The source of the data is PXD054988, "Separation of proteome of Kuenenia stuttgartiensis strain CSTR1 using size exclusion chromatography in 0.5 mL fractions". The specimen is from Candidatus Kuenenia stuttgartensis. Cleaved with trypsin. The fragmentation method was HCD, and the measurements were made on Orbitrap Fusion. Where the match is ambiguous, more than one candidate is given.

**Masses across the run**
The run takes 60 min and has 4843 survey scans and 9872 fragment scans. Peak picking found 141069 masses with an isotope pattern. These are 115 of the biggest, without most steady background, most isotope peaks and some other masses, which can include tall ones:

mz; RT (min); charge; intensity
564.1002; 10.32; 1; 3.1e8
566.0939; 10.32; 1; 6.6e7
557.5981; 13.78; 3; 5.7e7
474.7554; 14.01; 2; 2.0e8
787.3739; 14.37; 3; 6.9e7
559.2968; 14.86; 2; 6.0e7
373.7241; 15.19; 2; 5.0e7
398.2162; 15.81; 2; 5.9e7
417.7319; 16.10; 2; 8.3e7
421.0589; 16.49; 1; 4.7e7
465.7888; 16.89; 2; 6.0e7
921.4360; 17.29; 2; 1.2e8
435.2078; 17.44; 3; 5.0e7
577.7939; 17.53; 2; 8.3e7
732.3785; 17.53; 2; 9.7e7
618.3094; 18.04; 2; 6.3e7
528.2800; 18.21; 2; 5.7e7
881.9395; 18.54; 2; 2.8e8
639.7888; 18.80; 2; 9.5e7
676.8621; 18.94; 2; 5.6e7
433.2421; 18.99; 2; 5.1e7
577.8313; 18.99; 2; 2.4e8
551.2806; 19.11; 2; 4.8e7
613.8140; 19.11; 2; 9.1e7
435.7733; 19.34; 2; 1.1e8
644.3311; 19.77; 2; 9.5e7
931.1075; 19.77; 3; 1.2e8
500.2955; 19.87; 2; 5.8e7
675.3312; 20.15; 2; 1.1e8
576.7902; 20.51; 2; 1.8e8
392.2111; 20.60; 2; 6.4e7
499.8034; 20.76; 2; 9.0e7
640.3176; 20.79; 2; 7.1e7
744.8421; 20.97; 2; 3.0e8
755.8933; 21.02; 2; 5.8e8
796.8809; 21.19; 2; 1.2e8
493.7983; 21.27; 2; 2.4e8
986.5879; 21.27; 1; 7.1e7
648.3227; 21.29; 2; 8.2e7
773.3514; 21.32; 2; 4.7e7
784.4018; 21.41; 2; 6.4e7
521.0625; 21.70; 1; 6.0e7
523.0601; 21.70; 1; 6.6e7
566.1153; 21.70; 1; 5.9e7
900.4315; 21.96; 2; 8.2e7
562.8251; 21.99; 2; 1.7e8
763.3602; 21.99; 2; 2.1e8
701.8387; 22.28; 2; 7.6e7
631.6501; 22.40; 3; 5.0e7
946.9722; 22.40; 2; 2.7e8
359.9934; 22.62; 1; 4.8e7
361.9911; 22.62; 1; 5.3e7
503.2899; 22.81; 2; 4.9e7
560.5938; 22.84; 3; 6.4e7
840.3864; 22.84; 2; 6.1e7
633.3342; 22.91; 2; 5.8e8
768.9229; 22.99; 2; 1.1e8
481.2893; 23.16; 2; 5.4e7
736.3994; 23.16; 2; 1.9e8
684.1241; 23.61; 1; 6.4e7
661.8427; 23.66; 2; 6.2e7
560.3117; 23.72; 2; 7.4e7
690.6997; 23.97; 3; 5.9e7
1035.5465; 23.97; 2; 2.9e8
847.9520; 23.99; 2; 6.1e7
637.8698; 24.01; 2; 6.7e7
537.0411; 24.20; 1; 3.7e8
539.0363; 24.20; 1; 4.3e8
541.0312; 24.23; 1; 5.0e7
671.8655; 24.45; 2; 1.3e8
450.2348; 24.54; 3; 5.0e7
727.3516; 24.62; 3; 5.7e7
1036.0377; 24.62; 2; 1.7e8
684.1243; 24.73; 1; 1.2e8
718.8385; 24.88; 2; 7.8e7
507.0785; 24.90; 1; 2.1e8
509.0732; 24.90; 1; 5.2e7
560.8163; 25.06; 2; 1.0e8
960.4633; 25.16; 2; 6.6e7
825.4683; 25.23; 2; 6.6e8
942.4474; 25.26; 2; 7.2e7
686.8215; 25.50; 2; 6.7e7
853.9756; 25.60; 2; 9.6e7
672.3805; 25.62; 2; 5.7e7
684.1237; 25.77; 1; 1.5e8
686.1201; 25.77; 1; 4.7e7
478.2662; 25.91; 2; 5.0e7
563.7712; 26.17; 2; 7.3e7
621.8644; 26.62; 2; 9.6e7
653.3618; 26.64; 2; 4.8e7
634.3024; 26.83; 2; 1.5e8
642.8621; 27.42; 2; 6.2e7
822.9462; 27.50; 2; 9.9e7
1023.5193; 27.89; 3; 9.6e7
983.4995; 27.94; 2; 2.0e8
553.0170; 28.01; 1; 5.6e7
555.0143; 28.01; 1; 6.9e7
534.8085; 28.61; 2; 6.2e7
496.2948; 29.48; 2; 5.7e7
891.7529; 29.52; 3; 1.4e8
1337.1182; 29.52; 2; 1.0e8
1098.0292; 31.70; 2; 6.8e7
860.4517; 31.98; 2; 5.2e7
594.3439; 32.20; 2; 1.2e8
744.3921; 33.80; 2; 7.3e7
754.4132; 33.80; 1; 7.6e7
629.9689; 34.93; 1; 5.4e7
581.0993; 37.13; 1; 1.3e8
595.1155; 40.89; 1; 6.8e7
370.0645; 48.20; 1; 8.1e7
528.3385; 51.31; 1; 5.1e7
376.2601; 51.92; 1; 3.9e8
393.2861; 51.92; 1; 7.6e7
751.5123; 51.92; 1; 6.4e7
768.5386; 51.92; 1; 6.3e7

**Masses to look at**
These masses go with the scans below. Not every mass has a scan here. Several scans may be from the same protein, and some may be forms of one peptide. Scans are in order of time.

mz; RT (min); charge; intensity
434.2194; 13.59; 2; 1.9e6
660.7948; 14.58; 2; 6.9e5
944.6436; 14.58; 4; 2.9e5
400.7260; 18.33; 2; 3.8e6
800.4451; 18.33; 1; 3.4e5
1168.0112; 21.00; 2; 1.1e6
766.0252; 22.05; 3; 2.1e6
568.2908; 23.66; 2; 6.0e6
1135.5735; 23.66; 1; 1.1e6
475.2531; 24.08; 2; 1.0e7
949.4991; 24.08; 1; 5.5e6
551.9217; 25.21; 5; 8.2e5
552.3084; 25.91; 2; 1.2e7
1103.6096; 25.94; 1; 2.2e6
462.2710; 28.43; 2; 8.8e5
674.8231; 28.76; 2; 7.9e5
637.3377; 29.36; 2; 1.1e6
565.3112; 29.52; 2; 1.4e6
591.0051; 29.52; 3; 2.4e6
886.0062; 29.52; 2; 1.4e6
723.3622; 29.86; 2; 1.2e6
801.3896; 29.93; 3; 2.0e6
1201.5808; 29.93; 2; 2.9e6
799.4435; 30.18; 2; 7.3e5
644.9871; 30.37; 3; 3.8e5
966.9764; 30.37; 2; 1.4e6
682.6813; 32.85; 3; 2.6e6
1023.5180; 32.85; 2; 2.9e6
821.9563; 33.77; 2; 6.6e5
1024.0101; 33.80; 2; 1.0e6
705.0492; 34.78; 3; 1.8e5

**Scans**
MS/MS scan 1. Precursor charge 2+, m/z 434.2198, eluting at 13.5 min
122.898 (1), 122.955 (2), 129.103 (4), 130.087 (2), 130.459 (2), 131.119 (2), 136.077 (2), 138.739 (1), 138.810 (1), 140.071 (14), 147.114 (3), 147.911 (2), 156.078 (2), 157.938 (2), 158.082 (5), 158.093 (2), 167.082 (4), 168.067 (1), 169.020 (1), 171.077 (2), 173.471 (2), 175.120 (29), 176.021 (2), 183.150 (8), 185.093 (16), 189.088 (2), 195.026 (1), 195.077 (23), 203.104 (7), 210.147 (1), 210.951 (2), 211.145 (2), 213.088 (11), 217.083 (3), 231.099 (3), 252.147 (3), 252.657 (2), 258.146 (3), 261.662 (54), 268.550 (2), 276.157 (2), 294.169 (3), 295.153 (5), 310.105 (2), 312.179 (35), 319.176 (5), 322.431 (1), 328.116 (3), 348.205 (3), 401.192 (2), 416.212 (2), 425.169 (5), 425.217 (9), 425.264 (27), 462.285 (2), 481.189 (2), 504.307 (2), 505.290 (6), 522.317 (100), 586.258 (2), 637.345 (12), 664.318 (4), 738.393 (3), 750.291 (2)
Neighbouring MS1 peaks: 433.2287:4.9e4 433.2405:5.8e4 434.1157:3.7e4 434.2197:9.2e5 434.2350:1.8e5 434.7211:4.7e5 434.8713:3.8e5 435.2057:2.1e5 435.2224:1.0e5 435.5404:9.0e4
Peak labels:
- 522.317: y4
- 261.662: y4^2
- 312.179: y2
- 175.120: y1
- 425.264: y3
- 637.345: y5
- 213.088: b2-18
- 425.217: prec-18^2
- 183.150: PL-28 internal
- 203.104: a2
- 505.290: y4-17
- 295.153: y2-17
- 425.169: b4-18
- 319.176: y5^2
- 294.169: y2-18
- 348.205: PLH internal
- 738.393: y6
- 217.083: TD internal
- 328.116: b3-18
- 231.099: b2
- 211.145: PL internal
- 158.093: y1-17
- 504.307: y4-18
- 189.088: TD-28 internal
Possible identities:
1. ETDPLHR 0.99

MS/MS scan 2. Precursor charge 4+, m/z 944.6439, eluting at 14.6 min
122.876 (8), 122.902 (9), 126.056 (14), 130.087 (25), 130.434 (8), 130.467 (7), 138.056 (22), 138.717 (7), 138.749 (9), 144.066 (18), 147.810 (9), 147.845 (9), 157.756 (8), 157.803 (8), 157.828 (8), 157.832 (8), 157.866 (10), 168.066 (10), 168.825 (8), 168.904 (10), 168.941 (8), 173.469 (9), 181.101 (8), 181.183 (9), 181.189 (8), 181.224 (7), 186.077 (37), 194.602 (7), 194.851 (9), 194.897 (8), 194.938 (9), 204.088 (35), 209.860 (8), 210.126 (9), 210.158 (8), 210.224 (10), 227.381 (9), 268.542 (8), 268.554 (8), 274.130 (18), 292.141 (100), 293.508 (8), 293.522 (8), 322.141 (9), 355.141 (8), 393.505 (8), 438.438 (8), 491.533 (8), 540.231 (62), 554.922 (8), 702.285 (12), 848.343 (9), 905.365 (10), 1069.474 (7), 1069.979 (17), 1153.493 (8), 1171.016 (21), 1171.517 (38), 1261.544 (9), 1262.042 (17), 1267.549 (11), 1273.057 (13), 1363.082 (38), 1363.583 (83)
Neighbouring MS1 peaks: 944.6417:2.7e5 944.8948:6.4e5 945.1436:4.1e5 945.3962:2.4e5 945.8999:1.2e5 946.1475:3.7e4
Peak labels: no assignments
Possible identities: no confident match

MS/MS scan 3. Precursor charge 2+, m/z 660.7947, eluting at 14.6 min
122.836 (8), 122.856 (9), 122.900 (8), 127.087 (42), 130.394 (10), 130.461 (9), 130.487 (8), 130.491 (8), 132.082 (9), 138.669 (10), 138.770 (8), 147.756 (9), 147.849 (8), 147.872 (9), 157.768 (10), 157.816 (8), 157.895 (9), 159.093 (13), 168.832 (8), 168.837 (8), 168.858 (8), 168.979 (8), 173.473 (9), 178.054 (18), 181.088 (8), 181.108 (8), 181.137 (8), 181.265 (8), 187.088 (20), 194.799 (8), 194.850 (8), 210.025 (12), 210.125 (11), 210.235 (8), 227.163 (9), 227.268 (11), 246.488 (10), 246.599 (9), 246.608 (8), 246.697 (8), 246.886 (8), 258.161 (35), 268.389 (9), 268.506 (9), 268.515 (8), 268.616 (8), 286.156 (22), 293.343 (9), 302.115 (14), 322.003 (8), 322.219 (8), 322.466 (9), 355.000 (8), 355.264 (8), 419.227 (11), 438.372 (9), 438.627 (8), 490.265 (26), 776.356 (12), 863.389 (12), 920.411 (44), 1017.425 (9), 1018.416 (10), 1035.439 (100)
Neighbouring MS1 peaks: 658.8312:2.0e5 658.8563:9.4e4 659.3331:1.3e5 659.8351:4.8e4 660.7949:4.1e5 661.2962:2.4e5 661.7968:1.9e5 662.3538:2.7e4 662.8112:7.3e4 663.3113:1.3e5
Peak labels:
- 1035.439: y11
- 920.411: y10
- 258.161: a2
- 490.265: y5
- 286.156: b2
- 159.093: W immonium
- 776.356: y8
- 863.389: y9
- 419.227: y4
- 1018.416: y11-17
- 1017.425: y11-18
Possible identities:
1. VWDGSNGDAGSQK 0.99

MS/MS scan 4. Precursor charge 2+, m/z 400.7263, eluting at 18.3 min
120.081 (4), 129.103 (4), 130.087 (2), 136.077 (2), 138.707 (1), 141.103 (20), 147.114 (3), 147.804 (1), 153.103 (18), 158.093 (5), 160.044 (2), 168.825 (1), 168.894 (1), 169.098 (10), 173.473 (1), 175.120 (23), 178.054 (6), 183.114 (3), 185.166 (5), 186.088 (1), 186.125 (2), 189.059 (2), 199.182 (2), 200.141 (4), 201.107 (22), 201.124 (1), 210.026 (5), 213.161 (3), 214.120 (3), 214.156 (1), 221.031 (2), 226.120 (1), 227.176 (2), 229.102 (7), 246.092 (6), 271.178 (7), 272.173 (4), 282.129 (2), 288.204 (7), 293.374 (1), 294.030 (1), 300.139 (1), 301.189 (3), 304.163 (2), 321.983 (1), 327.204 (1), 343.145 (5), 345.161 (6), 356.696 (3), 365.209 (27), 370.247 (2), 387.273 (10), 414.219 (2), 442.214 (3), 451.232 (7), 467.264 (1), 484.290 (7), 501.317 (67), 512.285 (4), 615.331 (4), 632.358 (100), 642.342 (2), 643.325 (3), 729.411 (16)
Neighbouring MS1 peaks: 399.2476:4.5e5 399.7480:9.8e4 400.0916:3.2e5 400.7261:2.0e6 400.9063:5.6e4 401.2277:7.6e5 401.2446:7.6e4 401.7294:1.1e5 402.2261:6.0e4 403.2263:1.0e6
Peak labels:
- 632.358: y5
- 501.317: y4
- 365.209: y6^2
- 175.120: y1
- 201.107: PM-28 internal
- 141.103: a2
- 729.411: y6
- 169.098: b2
- 387.273: y3
- 271.178: y2-17
- 229.102: PM internal
- 288.204: y2
- 484.290: y4-17
- 246.092: MN internal
- 345.161: MNV internal
- 343.145: PMN internal
- 185.166: VL-28 internal
- 158.093: y1-17
- 615.331: y5-17
- 213.161: VL internal
- 442.214: PMNV internal
- 214.120: NV internal
- 356.696: y6-17^2
- 186.125: NV-28 internal
- 282.129: b3-18
- 370.247: y3-17
- 327.204: NVL internal
- 300.139: b3
Possible identities:
1. APMNVLR 0.99

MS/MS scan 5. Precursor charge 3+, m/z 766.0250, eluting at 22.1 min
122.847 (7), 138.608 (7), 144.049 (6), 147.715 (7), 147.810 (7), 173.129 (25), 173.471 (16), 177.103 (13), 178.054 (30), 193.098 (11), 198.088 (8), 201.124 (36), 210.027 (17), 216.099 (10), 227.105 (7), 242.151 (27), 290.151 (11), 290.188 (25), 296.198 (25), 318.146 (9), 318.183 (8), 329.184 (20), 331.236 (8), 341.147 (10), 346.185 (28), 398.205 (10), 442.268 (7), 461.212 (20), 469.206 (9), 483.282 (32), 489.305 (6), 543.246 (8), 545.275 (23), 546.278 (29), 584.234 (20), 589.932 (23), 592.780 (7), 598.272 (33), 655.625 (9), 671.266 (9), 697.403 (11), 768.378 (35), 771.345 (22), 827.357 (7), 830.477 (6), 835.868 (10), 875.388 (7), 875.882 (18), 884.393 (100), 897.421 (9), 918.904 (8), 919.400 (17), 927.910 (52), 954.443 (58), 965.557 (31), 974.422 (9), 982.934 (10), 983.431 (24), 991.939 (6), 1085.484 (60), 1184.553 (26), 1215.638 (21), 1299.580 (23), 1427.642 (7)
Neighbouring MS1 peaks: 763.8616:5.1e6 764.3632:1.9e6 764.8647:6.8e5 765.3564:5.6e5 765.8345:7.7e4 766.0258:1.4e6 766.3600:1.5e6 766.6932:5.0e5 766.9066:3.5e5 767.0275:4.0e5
Peak labels:
- 884.393: y16^2
- 1085.484: y10
- 954.443: y9
- 927.910: y17^2
- 201.124: b2
- 768.378: y7
- 598.272: y5
- 346.185: y3
- 242.151: IQ internal
- 1184.553: y11
- 173.129: a2
- 296.198: b3-18
- 983.431: y18-17^2
- 1299.580: y12
- 771.345: y14^2
- 584.234: PENQD internal
- 461.212: y4
- 329.184: SIQ internal
- 875.882: y16-17^2
- 919.400: y17-17^2
- 835.868: y15^2
- 216.099: QS internal
- 341.147: PEN internal
- 982.934: y18-18^2
- 469.206: PENQ internal
- 897.421: y8
- 543.246: y10^2
- 198.088: QS-18 internal
- 918.904: y17-18^2
- 442.268: b4
- 827.357: y15-17^2
- 592.780: y11^2
- 1427.642: y13
- 227.105: PE internal
- 875.388: y16-18^2
- 991.939: y18^2
Possible identities:
1. ISIQSPENQDVMGEGLHDNGR 0.99

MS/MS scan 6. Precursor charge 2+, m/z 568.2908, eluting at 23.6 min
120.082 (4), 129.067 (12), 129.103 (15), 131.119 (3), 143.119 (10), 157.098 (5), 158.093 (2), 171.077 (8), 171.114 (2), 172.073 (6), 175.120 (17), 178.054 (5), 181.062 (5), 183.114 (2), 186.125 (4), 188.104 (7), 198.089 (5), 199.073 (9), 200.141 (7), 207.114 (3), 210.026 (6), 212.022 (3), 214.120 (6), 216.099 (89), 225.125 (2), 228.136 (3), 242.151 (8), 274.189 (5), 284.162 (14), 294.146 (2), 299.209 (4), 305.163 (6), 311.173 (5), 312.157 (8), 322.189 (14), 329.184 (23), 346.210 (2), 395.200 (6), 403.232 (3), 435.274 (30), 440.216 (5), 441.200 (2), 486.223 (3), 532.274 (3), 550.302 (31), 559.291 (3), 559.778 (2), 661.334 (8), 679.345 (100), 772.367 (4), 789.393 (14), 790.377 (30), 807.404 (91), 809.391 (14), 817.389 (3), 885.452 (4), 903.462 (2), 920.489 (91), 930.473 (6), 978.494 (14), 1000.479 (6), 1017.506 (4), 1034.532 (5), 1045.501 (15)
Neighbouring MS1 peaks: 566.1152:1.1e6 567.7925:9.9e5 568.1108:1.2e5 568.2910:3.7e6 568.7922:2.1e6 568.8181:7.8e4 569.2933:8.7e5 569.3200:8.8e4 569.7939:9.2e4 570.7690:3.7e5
Peak labels:
- 679.345: y5
- 807.404: y6
- 920.489: y7
- 216.099: b2
- 550.302: y4
- 435.274: y3
- 790.377: y6-17
- 329.184: b3
- 175.120: y1
- 322.189: y2
- 789.393: y6-18
- 199.073: b2-17
- 242.151: LQ internal
- 661.334: y5-18
- 312.157: b3-17
- 200.141: NL-28 internal
- 188.104: a2
- 395.200: y6-18^2
- 305.163: y2-17
- 440.216: b4-17
- 198.089: b2-18
- 1034.532: y8
- 311.173: b3-18
- 120.082: F immonium
- 1017.506: y8-17
- 228.136: NL internal
- 559.291: prec-18^2
- 486.223: LQED internal
- 903.462: y7-17
- 158.093: y1-17
- 559.778: prec-17^2
Possible identities:
1. TNLQEDIFR 0.99

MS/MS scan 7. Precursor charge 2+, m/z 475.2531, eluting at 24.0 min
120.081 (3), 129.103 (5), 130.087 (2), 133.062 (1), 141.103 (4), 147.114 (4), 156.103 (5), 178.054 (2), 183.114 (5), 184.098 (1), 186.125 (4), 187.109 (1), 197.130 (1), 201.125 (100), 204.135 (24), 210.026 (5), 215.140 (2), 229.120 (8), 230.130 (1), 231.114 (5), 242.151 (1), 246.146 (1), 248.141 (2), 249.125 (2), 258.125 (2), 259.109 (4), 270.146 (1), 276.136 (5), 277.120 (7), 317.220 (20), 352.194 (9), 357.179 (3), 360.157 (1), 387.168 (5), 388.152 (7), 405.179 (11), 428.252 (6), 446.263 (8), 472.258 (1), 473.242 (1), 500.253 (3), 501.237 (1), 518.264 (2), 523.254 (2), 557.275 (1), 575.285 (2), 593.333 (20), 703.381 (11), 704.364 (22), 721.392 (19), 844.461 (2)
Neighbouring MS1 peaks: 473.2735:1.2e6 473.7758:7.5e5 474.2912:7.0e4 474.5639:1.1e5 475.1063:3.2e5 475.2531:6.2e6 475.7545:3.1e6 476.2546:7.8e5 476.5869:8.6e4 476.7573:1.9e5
Peak labels:
- 201.125: a2
- 204.135: y2
- 704.364: y6-17
- 593.333: y5
- 317.220: y3
- 721.392: y6
- 405.179: QFE internal
- 703.381: y6-18
- 352.194: y6-18^2
- 446.263: y4
- 229.120: b2
- 277.120: FE internal
- 428.252: y4-18
- 387.168: QFE-18 internal
- 129.103: y1-18
- 276.136: QF internal
- 186.125: y2-18
- 147.114: y1
- 259.109: FE-18 internal
- 357.179: b3
- 120.081: F immonium
- 248.141: QF-28 internal
- 130.087: y1-17
- 518.264: IQFE internal
- 249.125: FE-28 internal
- 187.109: y2-17
- 242.151: IQ internal
Possible identities:
1. DIQFEIGK 0.99

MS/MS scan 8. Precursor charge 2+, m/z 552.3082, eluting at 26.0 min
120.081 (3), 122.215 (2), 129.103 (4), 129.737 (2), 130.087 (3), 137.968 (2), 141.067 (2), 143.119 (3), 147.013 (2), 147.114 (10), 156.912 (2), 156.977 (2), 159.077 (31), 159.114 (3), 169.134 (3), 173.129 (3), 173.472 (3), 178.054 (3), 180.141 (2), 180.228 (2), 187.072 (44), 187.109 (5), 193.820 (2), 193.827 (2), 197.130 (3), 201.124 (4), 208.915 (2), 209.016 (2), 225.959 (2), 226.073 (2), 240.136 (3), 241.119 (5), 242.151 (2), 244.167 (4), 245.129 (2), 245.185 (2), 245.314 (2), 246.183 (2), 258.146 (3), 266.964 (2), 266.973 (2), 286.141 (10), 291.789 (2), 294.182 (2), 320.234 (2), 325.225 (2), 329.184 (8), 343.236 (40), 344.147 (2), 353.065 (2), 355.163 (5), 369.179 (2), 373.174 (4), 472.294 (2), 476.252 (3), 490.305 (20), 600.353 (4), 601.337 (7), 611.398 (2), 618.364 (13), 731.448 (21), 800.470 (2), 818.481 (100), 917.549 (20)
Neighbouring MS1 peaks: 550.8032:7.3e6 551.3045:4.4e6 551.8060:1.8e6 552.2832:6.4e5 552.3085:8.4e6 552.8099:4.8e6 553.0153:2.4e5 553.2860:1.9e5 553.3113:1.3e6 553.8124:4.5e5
Peak labels:
- 818.481: y7
- 187.072: b2
- 343.236: y3
- 159.077: a2
- 731.448: y6
- 917.549: y8
- 490.305: y4
- 618.364: y5
- 147.114: y1
- 286.141: b3
- 329.184: SLQ internal
- 601.337: y5-17
- 355.163: b4-18
- 187.109: VS internal
- 129.103: y1-18
- 201.124: SL internal
- 373.174: b4
- 476.252: SLQF internal
- 130.087: y1-17
- 120.081: F immonium
- 169.134: PV-28 internal
- 173.129: SL-28 internal
- 197.130: PV internal
- 159.114: VS-28 internal
- 258.146: a3
- 325.225: y3-18
- 242.151: LQ internal
- 245.129: FP internal
- 800.470: y7-18
- 246.183: y2
- 472.294: y4-18
Possible identities:
1. DAVSLQFPVK 0.99

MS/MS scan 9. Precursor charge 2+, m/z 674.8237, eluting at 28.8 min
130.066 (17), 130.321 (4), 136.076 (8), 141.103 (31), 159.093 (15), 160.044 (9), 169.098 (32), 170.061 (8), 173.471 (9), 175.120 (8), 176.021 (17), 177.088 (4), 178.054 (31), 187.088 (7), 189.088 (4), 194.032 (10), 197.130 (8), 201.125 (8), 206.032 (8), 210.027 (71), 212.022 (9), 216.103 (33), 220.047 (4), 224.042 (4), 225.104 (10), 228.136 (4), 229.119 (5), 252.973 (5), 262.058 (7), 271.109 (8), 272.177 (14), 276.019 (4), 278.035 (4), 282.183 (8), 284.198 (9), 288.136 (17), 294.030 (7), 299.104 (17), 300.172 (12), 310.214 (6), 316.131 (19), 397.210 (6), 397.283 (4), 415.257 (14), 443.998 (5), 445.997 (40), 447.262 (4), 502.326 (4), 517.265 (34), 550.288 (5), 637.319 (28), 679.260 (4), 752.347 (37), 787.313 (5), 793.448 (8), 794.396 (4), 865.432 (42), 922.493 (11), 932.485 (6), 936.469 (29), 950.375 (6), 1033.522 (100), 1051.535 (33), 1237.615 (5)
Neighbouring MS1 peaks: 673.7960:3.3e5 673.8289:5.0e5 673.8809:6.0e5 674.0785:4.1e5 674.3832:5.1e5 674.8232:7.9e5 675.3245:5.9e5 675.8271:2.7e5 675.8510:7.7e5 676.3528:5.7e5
Peak labels:
- 1033.522: y9
- 865.432: y7
- 752.347: y6
- 517.265: y9^2
- 936.469: y8
- 637.319: y5
- 316.131: b2
- 288.136: a2
- 159.093: W immonium
- 175.120: y1
- 282.183: PAI internal
- 397.210: PAID internal
- 550.288: y4
Possible identities:
1. WEPAIDSMMIR 0.99

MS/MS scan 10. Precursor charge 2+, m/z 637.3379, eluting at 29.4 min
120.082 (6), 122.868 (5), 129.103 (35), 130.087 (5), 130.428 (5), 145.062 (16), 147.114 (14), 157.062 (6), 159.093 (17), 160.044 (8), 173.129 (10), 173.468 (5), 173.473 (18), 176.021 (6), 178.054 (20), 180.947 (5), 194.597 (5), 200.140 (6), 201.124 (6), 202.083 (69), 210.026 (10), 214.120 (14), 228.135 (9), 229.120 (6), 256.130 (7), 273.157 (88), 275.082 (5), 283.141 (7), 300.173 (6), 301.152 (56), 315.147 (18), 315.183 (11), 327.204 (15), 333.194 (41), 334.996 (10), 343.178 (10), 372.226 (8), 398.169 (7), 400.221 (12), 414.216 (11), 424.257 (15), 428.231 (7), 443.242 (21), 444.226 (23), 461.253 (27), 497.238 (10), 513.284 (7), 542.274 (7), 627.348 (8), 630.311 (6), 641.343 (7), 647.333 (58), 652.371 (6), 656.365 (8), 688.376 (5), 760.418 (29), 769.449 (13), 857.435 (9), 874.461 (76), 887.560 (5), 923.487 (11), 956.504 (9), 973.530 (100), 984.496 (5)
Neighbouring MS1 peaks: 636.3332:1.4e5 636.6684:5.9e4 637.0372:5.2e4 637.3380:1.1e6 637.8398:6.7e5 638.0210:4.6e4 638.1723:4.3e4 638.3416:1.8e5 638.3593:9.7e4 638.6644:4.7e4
Peak labels:
- 973.530: y7
- 273.157: a4
- 874.461: y6
- 202.083: b3
- 647.333: y4
- 301.152: b4
- 333.194: y2
- 129.103: y1-18
- 760.418: y5
- 461.253: y3
- 444.226: y3-17
- 443.242: y3-18
- 315.147: WQ internal
- 159.093: W immonium
- 145.062: b2
- 327.204: VNL internal
- 147.114: y1
- 214.120: VN internal
- 400.221: b5
- 315.183: y2-18
- 414.216: NLW internal
- 497.238: b6-17
- 228.135: NL internal
- 857.435: y6-17
- 956.504: y7-17
- 372.226: a5
- 627.348: b7
- 513.284: VNLW internal
- 542.274: NLWQ internal
- 283.141: b4-18
- 428.231: LWQ internal
- 200.140: NL-28 internal
- 630.311: y4-17
- 300.173: LW internal
- 130.087: y1-17
Possible identities:
1. SGGVVNLWQWK 0.99

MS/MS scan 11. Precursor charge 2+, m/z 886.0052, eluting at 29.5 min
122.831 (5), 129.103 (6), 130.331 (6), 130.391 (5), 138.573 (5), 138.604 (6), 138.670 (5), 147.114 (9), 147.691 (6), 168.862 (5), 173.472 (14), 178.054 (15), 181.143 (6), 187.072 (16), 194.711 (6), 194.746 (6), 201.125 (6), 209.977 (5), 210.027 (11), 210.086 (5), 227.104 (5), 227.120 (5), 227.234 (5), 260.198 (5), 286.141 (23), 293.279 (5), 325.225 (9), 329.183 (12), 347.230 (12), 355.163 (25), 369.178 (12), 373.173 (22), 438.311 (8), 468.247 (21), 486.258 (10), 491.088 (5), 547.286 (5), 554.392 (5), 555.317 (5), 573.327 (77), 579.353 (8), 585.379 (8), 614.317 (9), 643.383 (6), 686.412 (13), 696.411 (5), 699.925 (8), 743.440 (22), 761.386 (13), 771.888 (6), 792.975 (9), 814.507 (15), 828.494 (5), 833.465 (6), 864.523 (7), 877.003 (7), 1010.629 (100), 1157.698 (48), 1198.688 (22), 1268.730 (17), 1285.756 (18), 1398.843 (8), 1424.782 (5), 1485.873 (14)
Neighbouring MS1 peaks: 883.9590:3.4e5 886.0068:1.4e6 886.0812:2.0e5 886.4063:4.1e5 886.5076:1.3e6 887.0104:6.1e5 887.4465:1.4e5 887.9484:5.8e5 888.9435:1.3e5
Against scan 8, this peptide measures about 667.39 Da heavier. Recurring here: scan 8's b2, b3, b4 and y1. Shifted by that mass: that scan's y3 to 1010.629 (y9 here), y4 to 1157.698 (y10 here), y5 to 1285.756 (y11 here), y6 to 1398.843 (y12 here), y7 to 1485.873 (y13 here).
Peak labels:
- 1010.629: y9
- 573.327: y5
- 1157.698: y10
- 355.163: b4-18
- 286.141: b3
- 743.440: y13^2
- 1198.688: b11
- 373.173: b4
- 468.247: b5-18
- 1285.756: y11
- 1268.730: y11-17
- 187.072: b2
- 814.507: y7
- 1485.873: y13
- 686.412: y6
- 761.386: b7
- 347.230: y3
- 329.183: SLQ internal
- 486.258: b5
- 792.975: y14^2
- 614.317: b6
- 325.225: PVK internal
- 147.114: y1
- 579.353: y10^2
- 699.925: y12^2
- 1398.843: y12
- 438.311: PVKI internal
- 877.003: prec-18^2
- 129.103: y1-18
- 643.383: y11^2
- 201.125: SL internal
- 260.198: y2
- 555.317: y5-18
- 227.104: PE internal
- 828.494: y15^2
- 1424.782: b13
Possible identities:
1. DAVSLQFPVKIPESLK 0.99

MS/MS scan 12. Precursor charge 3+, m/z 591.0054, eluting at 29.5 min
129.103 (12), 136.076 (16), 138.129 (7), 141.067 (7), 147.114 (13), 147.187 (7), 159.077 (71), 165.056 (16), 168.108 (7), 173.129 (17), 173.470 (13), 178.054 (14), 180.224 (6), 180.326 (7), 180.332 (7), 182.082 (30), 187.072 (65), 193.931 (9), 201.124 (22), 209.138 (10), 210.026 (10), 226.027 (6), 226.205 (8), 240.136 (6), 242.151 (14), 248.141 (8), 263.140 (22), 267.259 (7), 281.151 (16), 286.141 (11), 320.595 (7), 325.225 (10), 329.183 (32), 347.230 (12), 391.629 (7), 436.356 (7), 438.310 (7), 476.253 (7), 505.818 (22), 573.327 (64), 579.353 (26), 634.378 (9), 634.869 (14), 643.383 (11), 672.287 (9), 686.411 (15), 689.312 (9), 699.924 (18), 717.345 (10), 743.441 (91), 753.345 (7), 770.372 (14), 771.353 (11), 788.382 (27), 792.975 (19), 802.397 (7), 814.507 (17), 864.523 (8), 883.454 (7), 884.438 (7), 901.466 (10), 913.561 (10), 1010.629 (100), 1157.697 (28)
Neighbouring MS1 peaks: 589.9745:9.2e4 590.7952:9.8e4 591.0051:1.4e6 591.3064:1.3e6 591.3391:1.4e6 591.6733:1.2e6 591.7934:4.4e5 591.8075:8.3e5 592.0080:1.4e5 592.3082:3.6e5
Same neutral mass as scan 11, at another charge and at about the same time. Recurring here: that scan's y7, y9, y10, y10^2, y11^2, y12^2, y13^2 and y14^2.
Peak labels:
- 1010.629: y9
- 743.441: y13^2
- 159.077: a2
- 187.072: b2
- 573.327: y5
- 329.183: SLQ internal
- 1157.697: y10
- 579.353: y10^2
- 201.124: SL internal
- 505.818: y9^2
- 792.975: y14^2
- 699.924: y12^2
- 814.507: y7
- 173.129: SL-28 internal
- 686.411: y6
- 634.869: y11-17^2
- 242.151: LQ internal
- 147.114: y1
- 129.103: y1-18
- 347.230: y3
- 643.383: y11^2
- 286.141: b3
- 325.225: PVK internal
- 634.378: y11-18^2
- 476.253: SLQF internal
- 438.310: PVKI internal
Possible identities:
1. DAVSLQFPVKIPESLK 0.99

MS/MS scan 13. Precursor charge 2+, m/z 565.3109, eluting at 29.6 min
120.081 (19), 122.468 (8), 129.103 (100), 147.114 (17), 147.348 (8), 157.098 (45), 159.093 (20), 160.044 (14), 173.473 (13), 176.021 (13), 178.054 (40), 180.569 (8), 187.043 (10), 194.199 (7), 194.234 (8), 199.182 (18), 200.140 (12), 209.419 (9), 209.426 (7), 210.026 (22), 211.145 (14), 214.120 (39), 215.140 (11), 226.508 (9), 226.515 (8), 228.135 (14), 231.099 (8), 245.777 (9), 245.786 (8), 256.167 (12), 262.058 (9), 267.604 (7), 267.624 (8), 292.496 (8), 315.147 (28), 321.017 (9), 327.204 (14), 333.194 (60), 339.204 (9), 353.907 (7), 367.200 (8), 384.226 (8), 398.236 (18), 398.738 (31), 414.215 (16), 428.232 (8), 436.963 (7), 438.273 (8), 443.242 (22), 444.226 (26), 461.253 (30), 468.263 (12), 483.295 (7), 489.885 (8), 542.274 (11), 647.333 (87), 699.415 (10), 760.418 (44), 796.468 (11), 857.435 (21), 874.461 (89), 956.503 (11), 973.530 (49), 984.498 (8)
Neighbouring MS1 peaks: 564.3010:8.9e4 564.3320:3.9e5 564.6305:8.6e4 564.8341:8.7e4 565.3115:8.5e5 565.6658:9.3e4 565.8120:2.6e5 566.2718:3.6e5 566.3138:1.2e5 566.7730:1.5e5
Against scan 10, this peptide measures about 144.05 Da lighter. Recurring here: scan 10's y1, y2, y3, y4, y5, y6 and y7. Moved by the same mass: scan 10's b4 to 157.098 (b2 here), b5 to 256.167 (b3 here), b7 to 483.295 (b5 here).
Peak labels:
- 129.103: a2
- 874.461: y6
- 647.333: y4
- 333.194: y2
- 973.530: y7
- 157.098: b2
- 760.418: y5
- 214.120: VN internal
- 461.253: y3
- 315.147: WQ internal
- 444.226: y3-17
- 443.242: y3-18
- 857.435: y6-17
- 159.093: W immonium
- 147.114: y1
- 414.215: NLW internal
- 327.204: VNL internal
- 228.135: NL internal
- 256.167: b3
- 200.140: NL-28 internal
- 956.503: y7-17
- 542.274: NLWQ internal
- 428.232: LWQ internal
- 483.295: b5
Possible identities:
1. GVVNLWQWK 0.99

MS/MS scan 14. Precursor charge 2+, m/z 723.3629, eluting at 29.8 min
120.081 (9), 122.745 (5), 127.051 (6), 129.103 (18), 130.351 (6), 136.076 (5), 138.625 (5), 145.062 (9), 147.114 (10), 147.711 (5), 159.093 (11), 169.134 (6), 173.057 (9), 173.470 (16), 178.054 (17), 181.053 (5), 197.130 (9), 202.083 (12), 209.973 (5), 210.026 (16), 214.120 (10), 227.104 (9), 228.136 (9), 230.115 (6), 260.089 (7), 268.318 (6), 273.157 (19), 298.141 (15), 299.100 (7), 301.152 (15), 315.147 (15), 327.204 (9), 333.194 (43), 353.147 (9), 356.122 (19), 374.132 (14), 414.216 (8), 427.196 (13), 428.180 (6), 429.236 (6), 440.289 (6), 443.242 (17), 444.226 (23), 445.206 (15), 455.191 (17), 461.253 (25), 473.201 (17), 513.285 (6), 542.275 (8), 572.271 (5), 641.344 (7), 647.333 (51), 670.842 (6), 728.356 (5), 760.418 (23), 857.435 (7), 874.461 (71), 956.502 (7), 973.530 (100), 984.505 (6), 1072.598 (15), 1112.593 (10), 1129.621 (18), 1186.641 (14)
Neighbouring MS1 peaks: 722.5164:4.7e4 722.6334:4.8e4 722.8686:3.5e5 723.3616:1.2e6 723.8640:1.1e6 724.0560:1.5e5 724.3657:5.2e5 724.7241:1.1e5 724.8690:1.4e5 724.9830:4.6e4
Compared with scan 10, this peptide measures about 172.05 Da heavier. The peaks in common include that scan's y1, y2, y3, y4, y5, y6 and y7. Shifted by that mass: that scan's b3 to 374.132 (b5 here), b4 to 473.201 (b6 here), b5 to 572.271 (b7 here).
Peak labels:
- 973.530: y7
- 874.461: y6
- 647.333: y4
- 333.194: y2
- 461.253: y3
- 760.418: y5
- 444.226: y3-17
- 356.122: b5-18
- 1129.621: y9
- 129.103: y1-18
- 473.201: b6
- 443.242: y3-18
- 455.191: b6-18
- 301.152: SGGV internal
- 445.206: a6
- 315.147: WQ internal
- 1072.598: y8
- 1186.641: y10
- 374.132: b5
- 202.083: SGG internal
- 159.093: W immonium
- 1112.593: y9-17
- 147.114: y1
- 214.120: VN internal
- 228.136: NL internal
- 145.062: a2
- 327.204: VNL internal
- 173.057: b2
- 542.275: NLWQ internal
- 414.216: NLW internal
- 260.089: b3
- 956.502: y7-17
- 857.435: y6-17
- 299.100: b4-18
- 513.285: VNLW internal
- 572.271: b7
Possible identities:
1. GDSGGVVNLWQWK 0.99

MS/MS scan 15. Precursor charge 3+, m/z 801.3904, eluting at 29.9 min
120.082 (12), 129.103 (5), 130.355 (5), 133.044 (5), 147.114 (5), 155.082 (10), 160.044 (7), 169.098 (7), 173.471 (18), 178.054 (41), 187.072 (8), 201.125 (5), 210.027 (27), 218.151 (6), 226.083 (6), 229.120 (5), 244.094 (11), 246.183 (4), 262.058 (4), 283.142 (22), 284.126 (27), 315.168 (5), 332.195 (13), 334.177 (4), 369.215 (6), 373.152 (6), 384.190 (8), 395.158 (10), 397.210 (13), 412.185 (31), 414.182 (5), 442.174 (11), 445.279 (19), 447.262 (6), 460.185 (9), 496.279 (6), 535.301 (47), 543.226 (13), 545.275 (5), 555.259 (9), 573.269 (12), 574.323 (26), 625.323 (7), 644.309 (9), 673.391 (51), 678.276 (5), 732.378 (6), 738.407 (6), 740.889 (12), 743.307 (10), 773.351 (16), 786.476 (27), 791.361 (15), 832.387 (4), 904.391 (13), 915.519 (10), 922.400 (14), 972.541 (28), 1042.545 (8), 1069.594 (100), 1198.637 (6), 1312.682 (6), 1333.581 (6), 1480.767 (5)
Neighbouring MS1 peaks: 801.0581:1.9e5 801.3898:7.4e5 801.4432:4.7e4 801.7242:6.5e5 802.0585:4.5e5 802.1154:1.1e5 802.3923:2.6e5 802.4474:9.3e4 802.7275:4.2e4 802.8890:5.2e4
Peak labels:
- 1069.594: y10
- 673.391: y6
- 535.301: y10^2
- 412.185: PANE internal
- 972.541: y9
- 284.126: EPG internal
- 786.476: y7
- 574.323: y5
- 283.142: PAN internal
- 445.279: y4
- 773.351: b8-18
- 791.361: b8
- 922.400: b9
- 904.391: b9-18
- 332.195: y3
- 397.210: PGEI internal
- 573.269: b6-18
- 740.889: y14^2
- 120.082: F immonium
- 244.094: NE internal
- 915.519: y8
- 155.082: PG internal
- 460.185: b5-18
- 644.309: b7-18
- 187.072: b2
- 169.098: PA internal
- 625.323: PGEIVE internal
- 373.152: b4-18
- 732.378: y14-17^2
- 218.151: y2
- 1312.682: y12
- 1198.637: y11
- 1333.581: b13
- 226.083: NE-18 internal
- 496.279: PGEIV internal
- 147.114: y1
- 129.103: y1-18
- 315.168: y3-17
- 414.182: MPAN internal
- 1480.767: y14
- 229.120: VE internal
- 201.125: y2-17
Possible identities:
1. EGFGSIAEMPANEPGEIVELNAK 0.98

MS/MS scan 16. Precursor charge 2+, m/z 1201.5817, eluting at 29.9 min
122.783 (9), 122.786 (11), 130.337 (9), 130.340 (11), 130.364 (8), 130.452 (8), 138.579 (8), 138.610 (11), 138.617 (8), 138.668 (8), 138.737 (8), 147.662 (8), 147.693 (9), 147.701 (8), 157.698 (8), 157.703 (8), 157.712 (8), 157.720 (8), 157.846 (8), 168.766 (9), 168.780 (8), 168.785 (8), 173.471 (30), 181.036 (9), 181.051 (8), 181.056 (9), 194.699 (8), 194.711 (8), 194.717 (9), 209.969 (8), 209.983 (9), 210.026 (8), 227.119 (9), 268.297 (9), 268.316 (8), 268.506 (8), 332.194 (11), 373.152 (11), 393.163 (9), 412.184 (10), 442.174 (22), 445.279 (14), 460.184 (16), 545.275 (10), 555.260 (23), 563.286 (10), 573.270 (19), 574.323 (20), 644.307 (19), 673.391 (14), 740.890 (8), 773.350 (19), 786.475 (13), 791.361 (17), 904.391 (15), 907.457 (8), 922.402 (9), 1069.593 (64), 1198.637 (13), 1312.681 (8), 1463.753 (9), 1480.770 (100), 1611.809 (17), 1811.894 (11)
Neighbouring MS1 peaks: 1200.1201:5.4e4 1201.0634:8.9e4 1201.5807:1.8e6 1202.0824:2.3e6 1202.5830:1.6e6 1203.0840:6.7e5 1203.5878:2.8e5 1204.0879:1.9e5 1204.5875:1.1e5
Same neutral mass as scan 15, in a different charge state and at about the same time. Recurring here: that scan's y5, y6, y7, y10, y11, y12, y14 and y14^2.
Peak labels:
- 1480.770: y14
- 1069.593: y10
- 574.323: y5
- 573.270: b6-18
- 644.307: b7-18
- 773.350: b8-18
- 1611.809: y15
- 791.361: b8
- 460.184: b5-18
- 904.391: b9-18
- 673.391: y6
- 445.279: y4
- 1198.637: y11
- 786.475: y7
- 373.152: b4-18
- 1811.894: y17
- 332.194: y3
- 412.184: PANE internal
- 922.402: b9
- 1463.753: y14-17
- 1312.681: y12
- 740.890: y14^2
Possible identities:
1. EGFGSIAEMPANEPGEIVELNAK 0.99

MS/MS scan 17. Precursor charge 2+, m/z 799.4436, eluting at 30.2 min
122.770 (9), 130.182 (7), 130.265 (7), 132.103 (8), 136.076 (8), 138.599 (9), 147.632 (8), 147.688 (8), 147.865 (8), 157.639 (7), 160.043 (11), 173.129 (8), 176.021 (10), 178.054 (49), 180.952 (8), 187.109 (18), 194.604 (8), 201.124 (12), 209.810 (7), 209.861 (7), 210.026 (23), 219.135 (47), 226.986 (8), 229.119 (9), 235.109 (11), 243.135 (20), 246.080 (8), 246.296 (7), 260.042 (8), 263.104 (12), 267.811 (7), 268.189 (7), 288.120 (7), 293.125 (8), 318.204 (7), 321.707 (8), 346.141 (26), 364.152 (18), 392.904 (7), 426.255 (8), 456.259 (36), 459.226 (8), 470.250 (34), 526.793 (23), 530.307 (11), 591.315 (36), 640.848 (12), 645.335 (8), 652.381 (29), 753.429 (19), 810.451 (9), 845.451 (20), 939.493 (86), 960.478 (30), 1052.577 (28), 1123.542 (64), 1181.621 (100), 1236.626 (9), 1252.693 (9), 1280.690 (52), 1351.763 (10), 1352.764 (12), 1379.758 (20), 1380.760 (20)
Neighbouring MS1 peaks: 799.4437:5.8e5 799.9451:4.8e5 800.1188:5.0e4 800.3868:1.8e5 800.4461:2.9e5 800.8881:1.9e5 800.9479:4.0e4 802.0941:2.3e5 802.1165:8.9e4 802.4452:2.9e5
Peak labels:
- 1181.621: b11
- 939.493: b9
- 1280.690: b12
- 219.135: y2
- 456.259: b4
- 591.315: b11^2
- 470.250: b9^2
- 652.381: b6
- 1052.577: b10
- 526.793: b10^2
- 1380.760: b13 13C
- 243.135: EI internal
- 1379.758: b13
- 753.429: b7
- 187.109: VS internal
- 640.848: b12^2
- 201.124: y2-18
- 1352.764: a13 13C
- 1351.763: a13
- 1252.693: a12
- 810.451: b8
- 229.119: ID internal
- 132.103: y1
- 288.120: TGE internal
- 318.204: y3
Possible identities:
1. ARIDPVTGEIEVVSL 0.99

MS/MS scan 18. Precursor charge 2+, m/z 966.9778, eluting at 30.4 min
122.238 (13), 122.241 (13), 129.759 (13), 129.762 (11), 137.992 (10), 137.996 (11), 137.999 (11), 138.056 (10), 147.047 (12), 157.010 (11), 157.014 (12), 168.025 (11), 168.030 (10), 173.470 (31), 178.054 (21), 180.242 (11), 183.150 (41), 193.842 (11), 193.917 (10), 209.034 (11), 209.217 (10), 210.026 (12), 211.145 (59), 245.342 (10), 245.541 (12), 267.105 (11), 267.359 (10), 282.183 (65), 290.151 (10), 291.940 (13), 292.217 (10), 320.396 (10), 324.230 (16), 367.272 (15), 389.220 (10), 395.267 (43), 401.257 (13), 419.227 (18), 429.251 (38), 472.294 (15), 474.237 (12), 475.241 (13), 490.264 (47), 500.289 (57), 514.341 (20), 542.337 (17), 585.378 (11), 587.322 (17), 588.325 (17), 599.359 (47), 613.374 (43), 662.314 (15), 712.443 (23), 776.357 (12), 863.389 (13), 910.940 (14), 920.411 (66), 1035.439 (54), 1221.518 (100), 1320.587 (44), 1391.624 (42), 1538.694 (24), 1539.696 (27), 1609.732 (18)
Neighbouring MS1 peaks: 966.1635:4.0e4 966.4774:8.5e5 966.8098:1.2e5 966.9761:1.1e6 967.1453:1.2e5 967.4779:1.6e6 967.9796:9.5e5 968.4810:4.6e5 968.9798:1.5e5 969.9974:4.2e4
Compared with scan 3, the neutral mass is about 612.37 Da heavier. The peaks in common include that scan's y4, y5, y8, y9, y10 and y11.
Peak labels:
- 1221.518: y12
- 920.411: y10
- 282.183: PIA internal
- 211.145: b2
- 500.289: PIAFA internal
- 1035.439: y11
- 490.264: y5
- 599.359: PIAFAV internal
- 1320.587: y13
- 395.267: b4
- 613.374: b6
- 1391.624: y14
- 183.150: a2
- 429.251: PIAF internal
- 1539.696: y15 13C
- 1538.694: y15
- 712.443: b7
- 514.341: a5
- 1609.732: y16
- 419.227: y4
- 542.337: b5
- 324.230: b3
- 662.314: y7
- 367.272: a4
- 863.389: y9
- 776.357: y8
- 585.378: a6
- 290.151: AFA internal
- 389.220: AFAV internal
Possible identities:
1. IPIAFAVWDGSNGDAGSQK 0.99

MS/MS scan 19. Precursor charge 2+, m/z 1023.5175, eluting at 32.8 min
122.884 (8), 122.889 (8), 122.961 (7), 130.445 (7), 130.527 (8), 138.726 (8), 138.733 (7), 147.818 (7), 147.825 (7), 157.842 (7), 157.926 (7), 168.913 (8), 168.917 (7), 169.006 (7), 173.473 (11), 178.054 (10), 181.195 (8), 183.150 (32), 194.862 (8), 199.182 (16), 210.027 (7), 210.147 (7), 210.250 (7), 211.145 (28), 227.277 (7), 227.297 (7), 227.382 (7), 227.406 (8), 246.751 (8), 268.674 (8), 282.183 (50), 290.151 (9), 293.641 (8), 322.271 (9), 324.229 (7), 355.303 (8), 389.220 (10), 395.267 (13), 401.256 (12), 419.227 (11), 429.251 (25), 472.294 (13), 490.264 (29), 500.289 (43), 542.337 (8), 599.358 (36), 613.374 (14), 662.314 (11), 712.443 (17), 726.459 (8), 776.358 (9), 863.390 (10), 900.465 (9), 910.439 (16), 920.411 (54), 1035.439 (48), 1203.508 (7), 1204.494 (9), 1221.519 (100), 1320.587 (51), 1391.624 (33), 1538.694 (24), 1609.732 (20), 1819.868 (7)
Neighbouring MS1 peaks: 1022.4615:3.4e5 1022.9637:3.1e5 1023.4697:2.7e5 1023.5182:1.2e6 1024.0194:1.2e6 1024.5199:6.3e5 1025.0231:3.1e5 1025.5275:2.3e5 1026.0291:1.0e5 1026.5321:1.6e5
Against scan 18, this peptide measures about 113.08 Da heavier. Shared peaks include that scan's y9, y10, y11, y12, y13, y14, y15 and y16. Shifted by that mass: that scan's b2 to 324.229 (b3 here), b6 to 726.459 (b7 here).
Peak labels:
- 1221.519: y12
- 920.411: y10
- 1320.587: y13
- 282.183: PIA internal
- 1035.439: y11
- 500.289: PIAFA internal
- 599.358: PIAFAV internal
- 1391.624: y14
- 183.150: IP-28 internal
- 490.264: y5
- 211.145: IP internal
- 429.251: PIAF internal
- 1538.694: y15
- 1609.732: y16
- 199.182: a2
- 910.439: y18^2
- 395.267: IPIA internal
- 419.227: y4
- 662.314: y7
- 389.220: AFAV internal
- 863.390: y9
- 776.358: y8
- 290.151: AFA internal
- 1204.494: y12-17
- 726.459: b7
- 324.229: b3
- 1819.868: y18
- 1203.508: y12-18
Possible identities:
1. LIPIAFAVWDGSNGDAGSQK 0.99

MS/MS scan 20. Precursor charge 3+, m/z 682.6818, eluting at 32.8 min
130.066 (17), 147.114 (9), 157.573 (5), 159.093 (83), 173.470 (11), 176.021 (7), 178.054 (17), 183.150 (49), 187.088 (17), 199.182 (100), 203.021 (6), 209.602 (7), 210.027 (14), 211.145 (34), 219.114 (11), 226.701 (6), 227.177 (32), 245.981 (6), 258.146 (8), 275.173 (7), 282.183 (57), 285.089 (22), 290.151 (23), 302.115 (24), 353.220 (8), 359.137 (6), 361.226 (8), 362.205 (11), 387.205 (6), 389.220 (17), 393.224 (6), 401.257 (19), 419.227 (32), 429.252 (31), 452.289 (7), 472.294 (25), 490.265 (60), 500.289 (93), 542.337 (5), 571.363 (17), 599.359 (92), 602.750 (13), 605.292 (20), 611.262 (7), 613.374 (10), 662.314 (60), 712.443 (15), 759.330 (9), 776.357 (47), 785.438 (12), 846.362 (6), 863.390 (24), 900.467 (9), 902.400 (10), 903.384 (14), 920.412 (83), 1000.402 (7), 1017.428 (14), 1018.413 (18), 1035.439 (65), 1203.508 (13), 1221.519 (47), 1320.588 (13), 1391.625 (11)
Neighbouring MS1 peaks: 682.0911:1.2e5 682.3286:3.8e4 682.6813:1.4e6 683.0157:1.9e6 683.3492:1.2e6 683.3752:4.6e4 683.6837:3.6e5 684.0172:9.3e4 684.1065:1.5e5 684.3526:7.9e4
The same neutral mass as scan 19, at another charge and at about the same time. Recurring here: scan 19's y7, y8, y9, y10, y11, y12, y13 and y14.
Peak labels:
- 199.182: a2
- 500.289: PIAFA internal
- 599.359: PIAFAV internal
- 159.093: W immonium
- 920.412: y10
- 1035.439: y11
- 662.314: y7
- 490.265: y5
- 282.183: PIA internal
- 183.150: IP-28 internal
- 1221.519: y12
- 776.357: y8
- 211.145: IP internal
- 419.227: y4
- 227.177: b2
- 429.252: PIAF internal
- 863.390: y9
- 302.115: WD internal
- 290.151: AFA internal
- 605.292: y6
- 1018.413: y11-17
- 389.220: AFAV internal
- 903.384: y10-17
- 1017.428: y11-18
- 1320.588: y13
- 602.750: y12-17^2
- 1203.508: y12-18
- 362.205: y3
- 219.114: AF internal
- 1391.625: y14
- 902.400: y10-18
- 759.330: y8-17
- 147.114: y1
- 258.146: y2-17
- 275.173: y2
- 611.262: y12^2
- 846.362: y9-17
- 359.137: WDG internal
Possible identities:
1. LIPIAFAVWDGSNGDAGSQK 0.99

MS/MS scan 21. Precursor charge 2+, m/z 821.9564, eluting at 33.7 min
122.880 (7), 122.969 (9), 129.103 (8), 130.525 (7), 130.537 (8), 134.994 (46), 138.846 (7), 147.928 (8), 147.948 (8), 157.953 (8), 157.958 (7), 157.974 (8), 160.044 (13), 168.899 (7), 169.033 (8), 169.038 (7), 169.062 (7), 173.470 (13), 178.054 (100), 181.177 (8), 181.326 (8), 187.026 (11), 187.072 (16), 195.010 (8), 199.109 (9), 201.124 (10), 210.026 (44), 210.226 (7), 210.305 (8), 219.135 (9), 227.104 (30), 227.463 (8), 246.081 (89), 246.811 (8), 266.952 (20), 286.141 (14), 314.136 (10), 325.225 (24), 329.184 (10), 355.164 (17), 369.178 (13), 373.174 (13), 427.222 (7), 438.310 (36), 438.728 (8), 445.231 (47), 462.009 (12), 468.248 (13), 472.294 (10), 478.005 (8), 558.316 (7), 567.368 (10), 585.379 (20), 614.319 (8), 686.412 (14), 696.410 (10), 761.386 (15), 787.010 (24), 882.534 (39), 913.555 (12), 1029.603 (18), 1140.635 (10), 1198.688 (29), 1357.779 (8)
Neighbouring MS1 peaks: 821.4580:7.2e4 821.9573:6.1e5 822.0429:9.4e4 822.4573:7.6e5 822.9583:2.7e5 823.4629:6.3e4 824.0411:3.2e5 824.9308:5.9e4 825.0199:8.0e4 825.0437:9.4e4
Against scan 12, the neutral mass is about 128.10 Da lighter. Shared peaks include that scan's b2 and b3. Moved by the same mass: scan 12's y3 to 219.135 (y2 here), y5 to 445.231 (y4 here), y6 to 558.316 (y5 here), y7 to 686.412 (y6 here), y9 to 882.534 (y8 here).
Peak labels:
- 445.231: y4
- 882.534: y8
- 438.310: PVKI internal
- 1198.688: b11
- 325.225: PVK internal
- 1029.603: y9
- 355.164: b4-18
- 187.072: b2
- 761.386: b7
- 286.141: b3
- 686.412: y6
- 373.174: b4
- 468.248: b5-18
- 201.124: y2-18
- 1140.635: y10-17
- 329.184: SLQ internal
- 472.294: FPVK internal
- 314.136: PES internal
- 219.135: y2
- 614.319: b6
- 1357.779: y12
- 169.062: b2-18
- 558.316: y5
- 427.222: y4-18
Possible identities:
1. DAVSLQFPVKIPESL 0.99

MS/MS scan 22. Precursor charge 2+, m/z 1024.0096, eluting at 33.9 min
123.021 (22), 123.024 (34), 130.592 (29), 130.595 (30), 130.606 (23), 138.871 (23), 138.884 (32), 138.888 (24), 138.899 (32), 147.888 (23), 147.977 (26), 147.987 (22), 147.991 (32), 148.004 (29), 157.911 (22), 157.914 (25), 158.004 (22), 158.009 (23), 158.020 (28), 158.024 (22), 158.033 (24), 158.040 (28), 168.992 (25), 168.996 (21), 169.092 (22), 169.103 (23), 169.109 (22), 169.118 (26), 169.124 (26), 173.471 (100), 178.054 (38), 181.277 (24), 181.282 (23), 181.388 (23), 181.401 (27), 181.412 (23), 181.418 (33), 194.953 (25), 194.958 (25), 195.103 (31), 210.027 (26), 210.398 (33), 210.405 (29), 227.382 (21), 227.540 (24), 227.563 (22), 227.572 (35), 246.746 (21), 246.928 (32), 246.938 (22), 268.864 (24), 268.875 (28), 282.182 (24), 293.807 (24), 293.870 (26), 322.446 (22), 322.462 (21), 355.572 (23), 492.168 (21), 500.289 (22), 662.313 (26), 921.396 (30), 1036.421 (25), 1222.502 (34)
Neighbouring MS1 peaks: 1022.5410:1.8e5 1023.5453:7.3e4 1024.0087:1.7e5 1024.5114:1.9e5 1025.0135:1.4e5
Against scan 20, the neutral mass is about 0.98 Da heavier. The peaks in common include that scan's y7. Moved by the same mass: scan 20's y10 to 921.396, y11 to 1036.421, y12 to 1222.502.
Peak labels:
- 1222.502: y12
- 921.396: y10
- 662.313: y7
- 1036.421: y11
Possible identities:
1. LIPIAFAVWDGSN(+0.98)GDAGSQK 0.50

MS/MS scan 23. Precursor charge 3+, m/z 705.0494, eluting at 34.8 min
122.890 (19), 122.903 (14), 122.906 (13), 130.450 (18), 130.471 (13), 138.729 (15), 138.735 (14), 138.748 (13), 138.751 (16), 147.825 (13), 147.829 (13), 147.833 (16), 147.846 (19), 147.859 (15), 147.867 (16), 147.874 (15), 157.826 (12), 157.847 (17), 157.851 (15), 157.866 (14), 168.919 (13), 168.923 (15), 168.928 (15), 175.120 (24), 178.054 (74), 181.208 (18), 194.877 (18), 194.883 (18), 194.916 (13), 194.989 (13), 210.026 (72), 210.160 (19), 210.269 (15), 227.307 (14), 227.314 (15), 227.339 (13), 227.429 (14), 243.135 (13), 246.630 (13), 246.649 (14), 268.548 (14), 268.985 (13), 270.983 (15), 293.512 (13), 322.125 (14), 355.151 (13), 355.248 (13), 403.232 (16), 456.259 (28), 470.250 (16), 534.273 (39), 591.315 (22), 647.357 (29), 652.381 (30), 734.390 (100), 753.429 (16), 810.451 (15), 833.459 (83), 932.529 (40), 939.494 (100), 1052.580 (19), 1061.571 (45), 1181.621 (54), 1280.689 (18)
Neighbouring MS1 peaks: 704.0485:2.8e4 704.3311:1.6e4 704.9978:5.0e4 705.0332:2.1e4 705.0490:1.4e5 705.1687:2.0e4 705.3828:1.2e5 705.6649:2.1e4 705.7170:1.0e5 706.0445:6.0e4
Against scan 17, the neutral mass is about 515.25 Da heavier. Recurring here: that scan's b7, b8, b9, b9^2, b10, b11, b11^2 and b12. Shifted by that mass: scan 17's y1 to 647.357 (y5 here), y2 to 734.390 (y6 here), y3 to 833.459 (y7 here).
Peak labels:
- 734.390: y6
- 939.494: b9
- 833.459: y7
- 1181.621: b11
- 1061.571: y9
- 932.529: y8
- 534.273: y4
- 652.381: b6
- 647.357: y5
- 456.259: b4
- 175.120: y1
- 591.315: b11^2
- 1052.580: b10
- 1280.689: b12
- 753.429: b7
- 470.250: b9^2
- 403.232: y3
- 810.451: b8
- 243.135: EI internal
Possible identities:
1. ARIDPVTGEIEVVSLMIDR 0.99

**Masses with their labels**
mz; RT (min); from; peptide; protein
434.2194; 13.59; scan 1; ETDPLHR; Heptaheme protein (Q1Q0T8)
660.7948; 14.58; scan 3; VWDGSNGDAGSQK; Hypothetical (Diheme) protein (Q1PZE8)
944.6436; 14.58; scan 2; unknown; -
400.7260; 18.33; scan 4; APMNVLR; Heptaheme protein (Q1Q0T8)
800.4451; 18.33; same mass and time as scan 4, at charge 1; APMNVLR; Heptaheme protein (Q1Q0T8)
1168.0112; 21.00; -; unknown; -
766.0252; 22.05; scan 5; ISIQSPENQDVMGEGLHDNGR; Hypothetical (Diheme) protein (Q1PZE8)
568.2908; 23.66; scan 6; TNLQEDIFR; Hypothetical (Diheme) protein (Q1PZE8)
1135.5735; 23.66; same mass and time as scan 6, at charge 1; TNLQEDIFR; Hypothetical (Diheme) protein (Q1PZE8)
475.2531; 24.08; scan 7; DIQFEIGK; Hypothetical (Diheme) protein (Q1PZE8)
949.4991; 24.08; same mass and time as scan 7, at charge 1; DIQFEIGK; Hypothetical (Diheme) protein (Q1PZE8)
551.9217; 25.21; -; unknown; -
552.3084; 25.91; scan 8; DAVSLQFPVK; Hypothetical (Diheme) protein (Q1PZE8)
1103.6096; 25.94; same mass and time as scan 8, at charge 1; DAVSLQFPVK; Hypothetical (Diheme) protein (Q1PZE8)
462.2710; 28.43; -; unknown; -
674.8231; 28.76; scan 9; WEPAIDSMMIR; Hypothetical (Diheme) protein (Q1PZE8)
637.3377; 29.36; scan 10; SGGVVNLWQWK; Hypothetical (Diheme) protein (Q1PZE8)
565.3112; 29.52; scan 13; GVVNLWQWK; Hypothetical (Diheme) protein (Q1PZE8)
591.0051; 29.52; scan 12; DAVSLQFPVKIPESLK; Hypothetical (Diheme) protein (Q1PZE8)
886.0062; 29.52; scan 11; DAVSLQFPVKIPESLK; Hypothetical (Diheme) protein (Q1PZE8)
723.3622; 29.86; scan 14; GDSGGVVNLWQWK; Hypothetical (Diheme) protein (Q1PZE8)
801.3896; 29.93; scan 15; EGFGSIAEMPANEPGEIVELNAK; Hypothetical (Diheme) protein (Q1PZE8)
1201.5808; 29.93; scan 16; EGFGSIAEMPANEPGEIVELNAK; Hypothetical (Diheme) protein (Q1PZE8)
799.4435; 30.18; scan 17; ARIDPVTGEIEVVSL; Heptaheme protein (Q1Q0T8)
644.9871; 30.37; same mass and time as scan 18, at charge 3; IPIAFAVWDGSNGDAGSQK; Hypothetical (Diheme) protein (Q1PZE8)
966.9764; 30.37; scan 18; IPIAFAVWDGSNGDAGSQK; Hypothetical (Diheme) protein (Q1PZE8)
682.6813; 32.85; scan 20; LIPIAFAVWDGSNGDAGSQK; Hypothetical (Diheme) protein (Q1PZE8)
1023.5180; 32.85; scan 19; LIPIAFAVWDGSNGDAGSQK; Hypothetical (Diheme) protein (Q1PZE8)
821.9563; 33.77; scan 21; DAVSLQFPVKIPESL; Hypothetical (Diheme) protein (Q1PZE8)
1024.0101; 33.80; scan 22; LIPIAFAVWDGSN(+0.98)GDAGSQK (uncertain); Hypothetical (Diheme) protein (Q1PZE8), if the peptide is right
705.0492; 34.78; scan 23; ARIDPVTGEIEVVSLMIDR; Heptaheme protein (Q1Q0T8)

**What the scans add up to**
- Scans 1, 4, 17 and 23: 4 peptides of Heptaheme protein (KsCSTR_28150, Q1Q0T8, Kuenenia stuttgartiensis). These scans cover residues 57-75 and 168-181 of its 347 residues.
- Scans 3, 5, 6, 7, 8, 9, 10, 11, 12, 13, 14, 15, 16, 18, 19, 20 and 21: 14 peptides of Hypothetical (Diheme) protein (KsCSTR_07910, Q1PZE8, Kuenenia stuttgartiensis). These scans cover residues 316-326, 344-368, 375-387, 392-414, 419-439 and 456-483 of its 535 residues. Scan 22 may belong here too.